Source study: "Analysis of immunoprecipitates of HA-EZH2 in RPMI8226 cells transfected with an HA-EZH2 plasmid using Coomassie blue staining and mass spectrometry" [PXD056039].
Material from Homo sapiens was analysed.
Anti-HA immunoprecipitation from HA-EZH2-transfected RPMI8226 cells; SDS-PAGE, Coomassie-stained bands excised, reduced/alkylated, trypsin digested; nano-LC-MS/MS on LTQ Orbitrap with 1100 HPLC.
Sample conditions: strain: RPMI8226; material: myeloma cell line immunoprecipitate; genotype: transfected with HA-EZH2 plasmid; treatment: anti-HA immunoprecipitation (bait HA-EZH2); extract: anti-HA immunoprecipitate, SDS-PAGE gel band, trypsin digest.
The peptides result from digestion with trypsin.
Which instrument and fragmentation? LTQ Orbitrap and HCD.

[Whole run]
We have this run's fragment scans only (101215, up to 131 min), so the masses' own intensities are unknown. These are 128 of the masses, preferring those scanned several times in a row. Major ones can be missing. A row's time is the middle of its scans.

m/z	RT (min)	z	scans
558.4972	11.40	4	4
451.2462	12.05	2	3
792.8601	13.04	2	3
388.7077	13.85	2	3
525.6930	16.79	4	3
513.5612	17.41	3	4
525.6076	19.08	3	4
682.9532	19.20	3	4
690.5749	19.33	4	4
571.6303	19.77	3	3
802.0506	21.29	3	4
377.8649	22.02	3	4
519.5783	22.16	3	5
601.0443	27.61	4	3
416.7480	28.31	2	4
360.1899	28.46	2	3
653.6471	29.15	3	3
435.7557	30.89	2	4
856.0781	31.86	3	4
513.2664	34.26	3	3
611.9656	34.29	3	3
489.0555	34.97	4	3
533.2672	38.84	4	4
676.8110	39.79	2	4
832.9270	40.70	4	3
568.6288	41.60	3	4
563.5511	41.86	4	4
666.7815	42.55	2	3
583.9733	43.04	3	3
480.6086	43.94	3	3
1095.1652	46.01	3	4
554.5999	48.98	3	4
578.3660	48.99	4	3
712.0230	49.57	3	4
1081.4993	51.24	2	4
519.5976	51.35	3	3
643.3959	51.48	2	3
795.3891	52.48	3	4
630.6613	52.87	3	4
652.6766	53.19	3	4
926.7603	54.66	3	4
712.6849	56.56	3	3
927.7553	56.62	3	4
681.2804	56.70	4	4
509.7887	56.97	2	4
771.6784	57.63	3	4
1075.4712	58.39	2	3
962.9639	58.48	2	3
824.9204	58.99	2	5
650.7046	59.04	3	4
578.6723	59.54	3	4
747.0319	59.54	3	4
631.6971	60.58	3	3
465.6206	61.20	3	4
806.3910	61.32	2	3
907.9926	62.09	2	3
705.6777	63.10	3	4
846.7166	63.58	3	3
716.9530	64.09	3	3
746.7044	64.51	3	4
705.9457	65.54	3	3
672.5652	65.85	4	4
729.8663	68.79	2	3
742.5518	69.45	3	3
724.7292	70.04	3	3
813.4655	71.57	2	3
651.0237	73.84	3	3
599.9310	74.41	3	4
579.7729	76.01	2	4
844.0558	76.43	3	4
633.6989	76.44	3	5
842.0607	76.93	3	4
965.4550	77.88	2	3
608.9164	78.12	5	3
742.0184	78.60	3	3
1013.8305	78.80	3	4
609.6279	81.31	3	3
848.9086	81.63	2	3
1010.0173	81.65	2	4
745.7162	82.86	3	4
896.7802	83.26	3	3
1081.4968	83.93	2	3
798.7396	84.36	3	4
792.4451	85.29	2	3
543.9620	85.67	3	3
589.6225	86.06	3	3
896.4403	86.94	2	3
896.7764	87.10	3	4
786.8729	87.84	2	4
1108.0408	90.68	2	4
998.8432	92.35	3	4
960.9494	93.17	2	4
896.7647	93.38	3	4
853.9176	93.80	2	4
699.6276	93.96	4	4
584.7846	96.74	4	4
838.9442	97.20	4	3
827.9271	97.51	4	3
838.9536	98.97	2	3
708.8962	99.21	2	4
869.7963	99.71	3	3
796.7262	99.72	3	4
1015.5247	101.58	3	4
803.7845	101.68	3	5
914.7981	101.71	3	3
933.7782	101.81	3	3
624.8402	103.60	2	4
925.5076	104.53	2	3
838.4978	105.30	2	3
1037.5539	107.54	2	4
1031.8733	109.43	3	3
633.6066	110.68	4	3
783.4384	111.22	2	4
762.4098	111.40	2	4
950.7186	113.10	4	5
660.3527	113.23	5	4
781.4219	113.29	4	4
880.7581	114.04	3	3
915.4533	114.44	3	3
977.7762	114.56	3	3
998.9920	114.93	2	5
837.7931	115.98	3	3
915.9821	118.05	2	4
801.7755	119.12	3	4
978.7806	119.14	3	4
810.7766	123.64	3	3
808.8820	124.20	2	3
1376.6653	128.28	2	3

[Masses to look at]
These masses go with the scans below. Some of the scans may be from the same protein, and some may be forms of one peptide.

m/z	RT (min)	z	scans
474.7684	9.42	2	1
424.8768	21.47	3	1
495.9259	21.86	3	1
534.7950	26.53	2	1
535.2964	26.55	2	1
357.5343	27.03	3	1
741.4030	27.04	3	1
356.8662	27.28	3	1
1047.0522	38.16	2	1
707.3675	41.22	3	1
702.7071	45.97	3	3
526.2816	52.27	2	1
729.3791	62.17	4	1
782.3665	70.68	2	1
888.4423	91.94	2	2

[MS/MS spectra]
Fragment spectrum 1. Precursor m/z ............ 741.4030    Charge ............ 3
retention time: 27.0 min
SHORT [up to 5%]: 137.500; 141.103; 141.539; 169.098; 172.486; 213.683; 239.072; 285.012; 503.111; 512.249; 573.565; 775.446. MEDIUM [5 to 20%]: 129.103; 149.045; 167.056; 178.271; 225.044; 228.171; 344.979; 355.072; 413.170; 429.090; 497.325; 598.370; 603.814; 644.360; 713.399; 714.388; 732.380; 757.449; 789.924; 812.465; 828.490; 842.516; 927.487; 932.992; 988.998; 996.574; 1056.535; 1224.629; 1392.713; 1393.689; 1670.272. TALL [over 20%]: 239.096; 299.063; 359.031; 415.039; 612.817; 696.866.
Top candidate: VKESSIIAPAPAEDVDTPPRK with an M+2 precursor [0.99]
Marked peaks: 497.325: y4, 598.370: y5, 713.399: y6, 812.465: y7, 927.487: y8, 1056.535: y9, 1224.629: y11, 612.817: y11²⁺, 1392.713: y13, 696.866: y13²⁺, 732.380: y14²⁺, 228.171: b2, 644.360: b6, 757.449: b7, 828.490: b8, 996.574: b10, 129.103: y1-H2O, 603.814: y11-H2O²⁺, 413.170: int. PAED

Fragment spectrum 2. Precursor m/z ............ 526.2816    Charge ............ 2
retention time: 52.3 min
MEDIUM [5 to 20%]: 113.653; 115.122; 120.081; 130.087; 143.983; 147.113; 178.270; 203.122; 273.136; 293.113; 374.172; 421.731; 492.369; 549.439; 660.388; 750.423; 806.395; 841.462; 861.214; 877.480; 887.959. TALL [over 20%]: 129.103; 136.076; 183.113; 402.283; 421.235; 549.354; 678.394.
Top candidate: [Gln->pyro-Glu]-QVYEFRVK [0.99]
Marked peaks: 147.113: y1, 402.283: y3, 549.354: y4, 678.394: y5, 841.462: y6, 421.235: y6²⁺, 374.172: b3, 806.395: b6, 129.103: y1-H2O, 130.087: y1-NH3, 660.388: y5-H2O, 183.113: a2, 293.113: int. YE, 120.081: Imm-F, 136.076: Imm-Y

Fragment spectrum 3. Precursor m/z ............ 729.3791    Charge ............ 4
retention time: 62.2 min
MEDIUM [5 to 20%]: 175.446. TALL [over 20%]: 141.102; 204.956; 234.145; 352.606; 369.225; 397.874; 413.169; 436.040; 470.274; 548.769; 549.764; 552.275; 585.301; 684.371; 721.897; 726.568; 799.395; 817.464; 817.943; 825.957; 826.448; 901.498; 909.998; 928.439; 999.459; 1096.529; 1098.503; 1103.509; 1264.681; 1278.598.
Top candidate: QVYEFRVKESSIIAPAPAEDVDTPPR [0.90]
Marked peaks: 369.225: y3, 470.274: y4, 585.301: y5, 684.371: y6, 799.395: y7, 928.439: y8, 1096.529: y10, 548.769: y10²⁺, 825.957: b14²⁺, 909.998: b16²⁺, 413.169: int. PAED

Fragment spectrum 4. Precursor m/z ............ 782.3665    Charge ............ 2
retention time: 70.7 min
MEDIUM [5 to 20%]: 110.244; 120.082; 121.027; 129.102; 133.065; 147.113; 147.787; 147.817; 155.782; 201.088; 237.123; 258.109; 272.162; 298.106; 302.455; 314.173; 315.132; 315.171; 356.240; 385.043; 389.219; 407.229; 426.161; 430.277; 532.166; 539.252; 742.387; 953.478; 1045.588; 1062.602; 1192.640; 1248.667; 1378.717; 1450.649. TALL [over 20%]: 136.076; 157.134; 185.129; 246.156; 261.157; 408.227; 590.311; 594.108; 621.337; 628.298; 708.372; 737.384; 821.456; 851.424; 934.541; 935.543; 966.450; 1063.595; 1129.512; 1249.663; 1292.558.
Top candidate: IGTYYDNFC[Carbamidomethyl]AIAR [0.99]
Marked peaks: 246.156: y2, 430.277: y4, 590.311: y5, 737.384: y6, 851.424: y7, 966.450: y8, 1129.512: y9, 1450.649: y12, 272.162: b3, 120.082: Imm-F, 136.076: Imm-Y

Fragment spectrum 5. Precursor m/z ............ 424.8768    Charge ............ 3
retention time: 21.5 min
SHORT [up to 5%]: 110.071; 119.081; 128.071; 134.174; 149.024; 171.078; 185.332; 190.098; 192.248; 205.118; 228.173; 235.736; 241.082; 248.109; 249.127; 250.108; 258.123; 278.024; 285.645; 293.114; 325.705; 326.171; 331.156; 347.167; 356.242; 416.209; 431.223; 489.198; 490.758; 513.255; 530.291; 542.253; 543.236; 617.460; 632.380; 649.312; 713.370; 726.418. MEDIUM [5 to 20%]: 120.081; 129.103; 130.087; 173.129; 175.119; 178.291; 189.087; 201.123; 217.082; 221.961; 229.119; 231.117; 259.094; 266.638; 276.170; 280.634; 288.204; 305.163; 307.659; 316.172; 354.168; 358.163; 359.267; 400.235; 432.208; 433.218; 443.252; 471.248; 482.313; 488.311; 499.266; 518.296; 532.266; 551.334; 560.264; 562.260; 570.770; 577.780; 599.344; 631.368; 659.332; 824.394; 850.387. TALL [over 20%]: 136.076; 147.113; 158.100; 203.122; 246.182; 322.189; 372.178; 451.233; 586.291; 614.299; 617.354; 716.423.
Top candidate: TC[Propionamide]RQVYEFR [0.90]
Marked peaks: 175.119: y1, 322.189: y2, 451.233: y3, 614.299: y4, 713.370: y5, 499.266: y7²⁺, 586.291: y8²⁺, 432.208: b3, 560.264: b4, 280.634: b4²⁺, 659.332: b5, 305.163: y2-NH3, 433.218: y3-H2O, 824.394: y6-NH3, 490.758: y7-NH3²⁺, 577.780: y8-NH3²⁺, 542.253: b4-H2O, 543.236: b4-NH3, 248.109: a2, 532.266: a4, 120.081: Imm-F, 136.076: Imm-Y

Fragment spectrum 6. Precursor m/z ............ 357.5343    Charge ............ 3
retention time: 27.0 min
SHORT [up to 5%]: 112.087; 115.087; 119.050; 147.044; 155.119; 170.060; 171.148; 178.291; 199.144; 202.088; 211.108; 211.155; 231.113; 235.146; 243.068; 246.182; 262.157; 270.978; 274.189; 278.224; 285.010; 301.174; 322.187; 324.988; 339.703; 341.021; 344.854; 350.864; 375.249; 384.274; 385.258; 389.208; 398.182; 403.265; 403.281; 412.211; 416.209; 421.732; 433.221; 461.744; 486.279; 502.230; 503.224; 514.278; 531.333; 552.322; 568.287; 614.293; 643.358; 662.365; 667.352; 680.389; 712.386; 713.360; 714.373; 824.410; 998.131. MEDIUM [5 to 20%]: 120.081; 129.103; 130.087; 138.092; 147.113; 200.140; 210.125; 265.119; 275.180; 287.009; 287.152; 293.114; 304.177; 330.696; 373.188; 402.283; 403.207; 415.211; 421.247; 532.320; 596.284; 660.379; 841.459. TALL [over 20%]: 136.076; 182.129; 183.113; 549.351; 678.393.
Top candidate: QVYEFRVK with an M+2 precursor [0.99]
Marked peaks: 147.113: y1, 246.182: y2, 402.283: y3, 549.351: y4, 275.180: y4²⁺, 678.393: y5, 339.703: y5²⁺, 841.459: y6, 412.211: b6²⁺, 461.744: b7²⁺, 129.103: y1-H2O, 130.087: y1-NH3, 384.274: y3-H2O, 385.258: y3-NH3, 660.379: y5-H2O, 330.696: y5-H2O²⁺, 210.125: b2-H2O, 211.108: b2-NH3, 373.188: b3-H2O, 502.230: b4-H2O, 403.207: b6-H2O²⁺, 200.140: a2, 350.864: precursor-H2O³⁺, 265.119: int. YE-CO, 293.114: int. YE, 304.177: int. FR, 415.211: int. EFR-H2O, 433.221: int. EFR, 596.284: int. YEFR, 112.087: Imm-R-NH3, 120.081: Imm-F, 136.076: Imm-Y

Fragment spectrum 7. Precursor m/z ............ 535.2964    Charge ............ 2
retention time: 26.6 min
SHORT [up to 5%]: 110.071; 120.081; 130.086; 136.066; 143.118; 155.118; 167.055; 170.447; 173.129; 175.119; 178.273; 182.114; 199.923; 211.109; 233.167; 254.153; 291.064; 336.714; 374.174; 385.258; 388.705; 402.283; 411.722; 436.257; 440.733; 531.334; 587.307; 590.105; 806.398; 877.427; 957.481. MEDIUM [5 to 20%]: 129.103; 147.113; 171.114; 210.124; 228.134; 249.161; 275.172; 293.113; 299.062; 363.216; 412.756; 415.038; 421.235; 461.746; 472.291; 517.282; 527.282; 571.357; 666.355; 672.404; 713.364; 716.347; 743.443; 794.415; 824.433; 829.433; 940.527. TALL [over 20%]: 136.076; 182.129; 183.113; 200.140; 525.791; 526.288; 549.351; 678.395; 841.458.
Top candidate: QVYEFRVK with an M+1 precursor [0.99]
Marked peaks: 147.113: y1, 402.283: y3, 549.351: y4, 678.395: y5, 841.458: y6, 421.235: y6²⁺, 940.527: y7, 228.134: b2, 461.746: b7²⁺, 129.103: y1-H2O, 130.086: y1-NH3, 385.258: y3-NH3, 824.433: y6-NH3, 210.124: b2-H2O, 211.109: b2-NH3, 374.174: b3-NH3, 200.140: a2, 525.791: precursor-H2O²⁺, 526.288: precursor-NH3²⁺, 293.113: int. YE, 120.081: Imm-F, 136.076: Imm-Y

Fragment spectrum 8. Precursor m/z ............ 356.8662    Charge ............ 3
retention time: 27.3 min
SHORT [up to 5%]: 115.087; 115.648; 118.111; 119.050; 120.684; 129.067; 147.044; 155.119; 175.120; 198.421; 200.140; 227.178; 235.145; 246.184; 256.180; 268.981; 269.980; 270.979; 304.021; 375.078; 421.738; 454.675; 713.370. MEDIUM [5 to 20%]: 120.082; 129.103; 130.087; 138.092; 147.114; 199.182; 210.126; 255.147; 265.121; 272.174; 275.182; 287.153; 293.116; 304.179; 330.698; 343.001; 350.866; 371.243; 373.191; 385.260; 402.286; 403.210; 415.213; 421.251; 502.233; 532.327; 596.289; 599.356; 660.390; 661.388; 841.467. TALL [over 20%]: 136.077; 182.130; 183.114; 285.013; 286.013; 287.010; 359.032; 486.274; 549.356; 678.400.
Against scan 2, the neutral mass is about 17.03 Da heavier. Shared peaks include scan 2's y1, y3, y4, y5 and y6.
Top candidate: QVYEFRVK [0.99]
Marked peaks: 147.114: y1, 246.184: y2, 402.286: y3, 549.356: y4, 275.182: y4²⁺, 678.400: y5, 841.467: y6, 129.103: y1-H2O, 130.087: y1-NH3, 385.260: y3-NH3, 532.327: y4-NH3, 660.390: y5-H2O, 330.698: y5-H2O²⁺, 210.126: b2-H2O, 373.191: b3-H2O, 502.233: b4-H2O, 403.210: b6-H2O²⁺, 200.140: a2, 350.866: precursor-H2O³⁺, 256.180: int. RV, 265.121: int. YE-CO, 293.116: int. YE, 304.179: int. FR, 596.289: int. YEFR, 120.082: Imm-F, 136.077: Imm-Y

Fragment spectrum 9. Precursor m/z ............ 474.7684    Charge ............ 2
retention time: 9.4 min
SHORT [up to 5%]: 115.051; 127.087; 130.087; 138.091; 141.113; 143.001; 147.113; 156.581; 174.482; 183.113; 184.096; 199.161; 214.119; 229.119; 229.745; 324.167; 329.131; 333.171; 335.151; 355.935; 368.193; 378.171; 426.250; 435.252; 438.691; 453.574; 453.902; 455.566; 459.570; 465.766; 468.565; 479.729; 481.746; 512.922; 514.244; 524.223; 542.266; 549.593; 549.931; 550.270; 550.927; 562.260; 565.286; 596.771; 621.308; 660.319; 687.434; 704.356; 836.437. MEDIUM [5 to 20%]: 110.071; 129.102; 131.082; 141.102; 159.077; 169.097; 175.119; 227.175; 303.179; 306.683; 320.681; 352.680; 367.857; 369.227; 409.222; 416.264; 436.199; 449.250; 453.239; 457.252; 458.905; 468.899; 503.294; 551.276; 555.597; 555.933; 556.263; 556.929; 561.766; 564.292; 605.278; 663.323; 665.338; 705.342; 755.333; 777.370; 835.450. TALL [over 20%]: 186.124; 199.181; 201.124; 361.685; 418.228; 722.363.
Top candidate: LIGTKTC[Carbamidomethyl]R [0.99]
Marked peaks: 175.119: y1, 335.151: y2, 436.199: y3, 564.292: y4, 665.338: y5, 333.171: y5²⁺, 722.363: y6, 361.685: y6²⁺, 835.450: y7, 418.228: y7²⁺, 227.175: b2, 324.167: y5-H2O²⁺, 704.356: y6-H2O, 705.342: y6-NH3, 352.680: y6-H2O²⁺, 409.222: y7-H2O²⁺, 199.181: a2, 465.766: precursor-H2O²⁺, 131.082: int. GT-CO, 159.077: int. GT

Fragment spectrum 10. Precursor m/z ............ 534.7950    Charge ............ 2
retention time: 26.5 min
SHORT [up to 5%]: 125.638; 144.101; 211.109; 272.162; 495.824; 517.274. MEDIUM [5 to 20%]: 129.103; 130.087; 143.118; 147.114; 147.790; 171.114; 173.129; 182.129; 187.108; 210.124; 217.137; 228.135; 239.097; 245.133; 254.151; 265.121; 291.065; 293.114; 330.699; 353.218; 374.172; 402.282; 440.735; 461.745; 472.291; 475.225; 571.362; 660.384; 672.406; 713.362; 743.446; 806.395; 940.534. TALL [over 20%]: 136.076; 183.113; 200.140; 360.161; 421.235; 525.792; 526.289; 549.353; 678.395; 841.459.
The same neutral mass as scan 8, at another charge. Recurring here: scan 8's y1, y3, y4, y5 and y6.
Top candidate: QVYEFRVK [0.99]
Marked peaks: 147.114: y1, 402.282: y3, 549.353: y4, 678.395: y5, 841.459: y6, 421.235: y6²⁺, 940.534: y7, 228.135: b2, 461.745: b7²⁺, 129.103: y1-H2O, 130.087: y1-NH3, 660.384: y5-H2O, 330.699: y5-H2O²⁺, 210.124: b2-H2O, 211.109: b2-NH3, 374.172: b3-NH3, 806.395: b6-NH3, 200.140: a2, 525.792: precursor-H2O²⁺, 526.289: precursor-NH3²⁺, 265.121: int. YE-CO, 293.114: int. YE, 136.076: Imm-Y

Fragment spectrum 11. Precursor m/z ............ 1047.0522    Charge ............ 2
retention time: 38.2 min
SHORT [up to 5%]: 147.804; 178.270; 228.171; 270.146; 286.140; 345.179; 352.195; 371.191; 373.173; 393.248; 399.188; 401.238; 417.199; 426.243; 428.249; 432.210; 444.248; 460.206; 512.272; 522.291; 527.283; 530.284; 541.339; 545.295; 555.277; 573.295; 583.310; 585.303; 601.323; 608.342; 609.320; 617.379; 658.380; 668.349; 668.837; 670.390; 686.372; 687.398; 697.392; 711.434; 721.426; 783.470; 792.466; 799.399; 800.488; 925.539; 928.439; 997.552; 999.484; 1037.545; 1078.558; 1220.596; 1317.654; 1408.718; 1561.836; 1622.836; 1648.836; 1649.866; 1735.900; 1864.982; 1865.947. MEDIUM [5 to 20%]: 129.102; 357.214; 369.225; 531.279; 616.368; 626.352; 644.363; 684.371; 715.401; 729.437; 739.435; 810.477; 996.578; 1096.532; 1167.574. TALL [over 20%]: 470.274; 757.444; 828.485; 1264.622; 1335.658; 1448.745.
Top candidate: VKESSIIAPAPAEDVDTPPR with an M+1 precursor [0.99]
Marked peaks: 369.225: y3, 470.274: y4, 585.303: y5, 684.371: y6, 799.399: y7, 928.439: y8, 999.484: y9, 1096.532: y10, 1167.574: y11, 1264.622: y12, 1335.658: y13, 1448.745: y14, 1561.836: y15, 1735.900: y17, 228.171: b2, 357.214: b3, 444.248: b4, 531.279: b5, 644.363: b6, 757.444: b7, 828.485: b8, 925.539: b9, 996.578: b10, 1622.836: b16, 352.195: y3-NH3, 1317.654: y13-H2O, 426.243: b4-H2O, 626.352: b6-H2O, 739.435: b7-H2O, 810.477: b8-H2O, 616.368: a6, 800.488: a8, 1037.545: precursor-H2O²⁺, 345.179: int. KES, 401.238: int. SSII, 417.199: int. ESSI, 432.210: int. KESS

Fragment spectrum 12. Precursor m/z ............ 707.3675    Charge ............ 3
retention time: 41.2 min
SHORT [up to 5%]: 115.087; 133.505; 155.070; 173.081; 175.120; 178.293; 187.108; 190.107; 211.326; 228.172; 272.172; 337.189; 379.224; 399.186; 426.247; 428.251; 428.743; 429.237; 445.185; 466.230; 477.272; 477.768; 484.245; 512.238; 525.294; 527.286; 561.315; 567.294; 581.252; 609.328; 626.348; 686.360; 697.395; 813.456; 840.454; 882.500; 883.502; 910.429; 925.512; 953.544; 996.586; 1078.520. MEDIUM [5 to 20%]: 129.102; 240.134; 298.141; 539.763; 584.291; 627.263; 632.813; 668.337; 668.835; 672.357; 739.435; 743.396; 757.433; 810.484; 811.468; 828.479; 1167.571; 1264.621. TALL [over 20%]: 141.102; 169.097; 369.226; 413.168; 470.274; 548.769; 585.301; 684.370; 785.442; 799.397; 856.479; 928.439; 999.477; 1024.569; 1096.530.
Top candidate: VKES[Formyl]SIIAPAPAEDVDTPPR [0.40]; or VKESS[Formyl]IIAPAPAEDVDTPPR [0.40]
Too few site-determining ions to place the modification firmly.
Marked peaks under the best match: 175.120: y1, 272.172: y2, 369.226: y3, 470.274: y4, 585.301: y5, 684.370: y6, 799.397: y7, 928.439: y8, 999.477: y9, 1096.530: y10, 548.769: y10²⁺, 1167.571: y11, 584.291: y11²⁺, 1264.621: y12, 632.813: y12²⁺, 668.337: y13²⁺, 228.172: b2, 672.357: b6, 785.442: b7, 856.479: b8, 428.743: b8²⁺, 477.272: b9²⁺, 1024.569: b10, 561.315: b11²⁺, 567.294: y5-H2O, 910.429: y8-H2O, 1078.520: y10-H2O, 539.763: y10-H2O²⁺, 828.479: a8, 141.102: int. AP-CO, 169.097: int. AP, 240.134: int. APA, 298.141: int. PAE, 337.189: int. APAP, 413.168: int. PAED, 429.237: int. S[Formyl]SII, 466.230: int. PAPAE, 512.238: int. PAEDV, 627.263: int. PAEDVD, 668.835: y13²⁺ iso1

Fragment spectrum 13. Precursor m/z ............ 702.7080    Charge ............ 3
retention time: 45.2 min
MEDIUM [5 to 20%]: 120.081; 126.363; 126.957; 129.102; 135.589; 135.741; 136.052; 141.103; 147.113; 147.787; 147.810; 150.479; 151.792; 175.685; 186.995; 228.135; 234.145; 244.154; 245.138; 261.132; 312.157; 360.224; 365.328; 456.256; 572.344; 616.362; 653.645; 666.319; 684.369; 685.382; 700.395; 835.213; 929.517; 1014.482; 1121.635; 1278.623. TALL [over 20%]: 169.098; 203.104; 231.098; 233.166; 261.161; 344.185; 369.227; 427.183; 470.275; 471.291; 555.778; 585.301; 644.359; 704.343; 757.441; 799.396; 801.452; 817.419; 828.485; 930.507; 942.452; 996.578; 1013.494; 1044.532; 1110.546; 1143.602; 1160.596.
Against scan 3, this peptide measures about 808.39 Da lighter. Shared peaks include scan 3's y3, y4, y5, y6 and y7.
Top candidate: VKESSIIAPAPAE[Methyl]DVDTPPR [0.90]
Marked peaks: 369.227: y3, 470.275: y4, 585.301: y5, 684.369: y6, 799.396: y7, 942.452: y8, 1013.494: y9, 1110.546: y10, 555.778: y10²⁺, 1278.623: y12, 644.359: b6, 757.441: b7, 828.485: b8, 996.578: b10, 312.157: int. PAE[Methyl], 427.183: int. PAE[Methyl]D

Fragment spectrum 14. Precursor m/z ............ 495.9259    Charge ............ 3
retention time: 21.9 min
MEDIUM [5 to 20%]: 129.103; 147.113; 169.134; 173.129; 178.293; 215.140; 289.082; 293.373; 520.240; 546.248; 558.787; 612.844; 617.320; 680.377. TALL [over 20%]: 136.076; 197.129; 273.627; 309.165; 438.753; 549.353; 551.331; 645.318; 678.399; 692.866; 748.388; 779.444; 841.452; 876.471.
Compared with scan 8, this peptide measures about 417.18 Da heavier. Shared peaks include scan 8's y1, y4, y5 and y6.
Top candidate: TC[Carbamidomethyl]RQVYEFRVK [0.99]
Marked peaks: 147.113: y1, 549.353: y4, 678.399: y5, 841.452: y6, 612.844: y9²⁺, 692.866: y10²⁺, 546.248: b4, 273.627: b4²⁺, 645.318: b5, 129.103: y1-H2O, 617.320: a5, 520.240: int. QVYE, 136.076: Imm-Y

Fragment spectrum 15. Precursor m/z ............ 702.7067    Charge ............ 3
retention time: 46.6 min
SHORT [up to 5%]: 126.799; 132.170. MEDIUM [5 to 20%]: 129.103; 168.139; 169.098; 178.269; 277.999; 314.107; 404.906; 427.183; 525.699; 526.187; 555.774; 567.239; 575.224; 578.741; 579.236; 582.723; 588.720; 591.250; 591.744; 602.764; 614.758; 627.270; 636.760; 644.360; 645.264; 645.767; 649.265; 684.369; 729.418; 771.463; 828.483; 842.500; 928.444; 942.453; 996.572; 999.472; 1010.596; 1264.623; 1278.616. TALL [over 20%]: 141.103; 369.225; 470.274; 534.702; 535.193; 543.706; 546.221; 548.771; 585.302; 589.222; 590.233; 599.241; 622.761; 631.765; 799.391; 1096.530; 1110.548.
Same precursor as scan 13. A modification may sit on another residue here, which would move the fragments between the two sites. The peaks in common include scan 13's y3, y4, y5, y6 and y7.
Top candidate: VKE[Methyl]SSIIAPAPAEDVDTPPR [0.70]; or VK[Methyl]ESSIIAPAPAEDVDTPPR [0.10]
Too few site-determining ions to place the modification firmly.
Marked peaks under the best match: 369.225: y3, 470.274: y4, 585.302: y5, 684.369: y6, 799.391: y7, 928.444: y8, 999.472: y9, 1096.530: y10, 548.771: y10²⁺, 1264.623: y12, 771.463: b7, 842.500: b8, 1010.596: b10

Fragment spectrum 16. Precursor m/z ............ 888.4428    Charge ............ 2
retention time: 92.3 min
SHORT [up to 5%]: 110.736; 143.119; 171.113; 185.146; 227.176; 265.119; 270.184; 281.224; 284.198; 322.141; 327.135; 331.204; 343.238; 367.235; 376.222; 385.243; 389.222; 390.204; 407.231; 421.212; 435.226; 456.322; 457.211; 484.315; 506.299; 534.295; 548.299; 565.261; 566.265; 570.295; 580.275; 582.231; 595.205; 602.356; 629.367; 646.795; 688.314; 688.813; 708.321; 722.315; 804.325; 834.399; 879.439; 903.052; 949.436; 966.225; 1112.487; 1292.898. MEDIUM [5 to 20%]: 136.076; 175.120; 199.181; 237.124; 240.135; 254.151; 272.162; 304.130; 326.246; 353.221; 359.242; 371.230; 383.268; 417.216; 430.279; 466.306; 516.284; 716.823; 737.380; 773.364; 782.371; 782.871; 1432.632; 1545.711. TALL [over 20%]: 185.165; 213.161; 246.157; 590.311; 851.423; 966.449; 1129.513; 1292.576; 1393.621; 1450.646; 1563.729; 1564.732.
Compared with scan 4, the neutral mass is about 212.15 Da heavier. Shared peaks include that scan's y2, y4, y5, y6, y7, y8, y9 and y12. Moved by the same mass: scan 4's b3 to 484.315 (b5 here).
Top candidate: VLIGTYYDNFC[Carbamidomethyl]AIAR [0.99]
Marked peaks: 175.120: y1, 246.157: y2, 359.242: y3, 430.279: y4, 590.311: y5, 737.380: y6, 851.423: y7, 966.449: y8, 1129.513: y9, 565.261: y9²⁺, 1292.576: y10, 646.795: y10²⁺, 1393.621: y11, 1450.646: y12, 1563.729: y13, 782.371: y13²⁺, 213.161: b2, 326.246: b3, 383.268: b4, 484.315: b5, 834.399: y7-NH3, 1112.487: y9-NH3, 688.314: y11-H2O²⁺, 1432.632: y12-H2O, 716.823: y12-H2O²⁺, 1545.711: y13-H2O, 773.364: y13-H2O²⁺, 466.306: b5-H2O, 629.367: b6-H2O, 185.165: a2, 456.322: a5, 879.439: precursor-H2O²⁺, 143.119: int. IG-CO, 171.113: int. IG, 199.181: int. LI-CO, 227.176: int. LI, 237.124: int. TY-CO, 254.151: int. IGT-H2O, 265.119: int. TY, 272.162: int. IGT, 284.198: int. LIG, 304.130: int. GTY-H2O, 322.141: int. GTY, 327.135: int. YY, 385.243: int. LIGT, 435.226: int. IGTY, 136.076: Imm-Y, 688.813: y11-H2O²⁺ iso1, 782.871: y13²⁺ iso1, 1564.732: y13 iso1

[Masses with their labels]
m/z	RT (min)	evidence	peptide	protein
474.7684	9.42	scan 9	LIGTKTC[Carbamidomethyl]R	EZH2
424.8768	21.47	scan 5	TC[Propionamide]RQVYEFR	EZH2
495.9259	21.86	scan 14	TC[Carbamidomethyl]RQVYEFRVK	EZH2
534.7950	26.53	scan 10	QVYEFRVK	EZH2
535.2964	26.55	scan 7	QVYEFRVK with an M+1 precursor	EZH2
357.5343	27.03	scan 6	QVYEFRVK with an M+2 precursor	EZH2
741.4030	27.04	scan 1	VKESSIIAPAPAEDVDTPPRK with an M+2 precursor	EZH2
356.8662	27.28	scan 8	QVYEFRVK	EZH2
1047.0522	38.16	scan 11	VKESSIIAPAPAEDVDTPPR with an M+1 precursor	EZH2
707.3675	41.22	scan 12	VKES[Formyl]SIIAPAPAEDVDTPPR (site uncertain)	EZH2
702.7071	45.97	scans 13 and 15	VKESSIIAPAPAE[Methyl]DVDTPPR	EZH2
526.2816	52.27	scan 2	[Gln->pyro-Glu]-QVYEFRVK	EZH2
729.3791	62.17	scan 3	QVYEFRVKESSIIAPAPAEDVDTPPR	EZH2
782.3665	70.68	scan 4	IGTYYDNFC[Carbamidomethyl]AIAR	EZH2
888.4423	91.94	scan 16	VLIGTYYDNFC[Carbamidomethyl]AIAR	EZH2

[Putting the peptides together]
- Scans 1, 2, 3, 4, 5, 6, 7, 8, 9, 10, 11, 12, 13, 14, 15 and 16: 9 peptides of Histone-lysine N-methyltransferase EZH2 (EZH2, Q15910). These scans cover residues 442-491 of its 746 residues.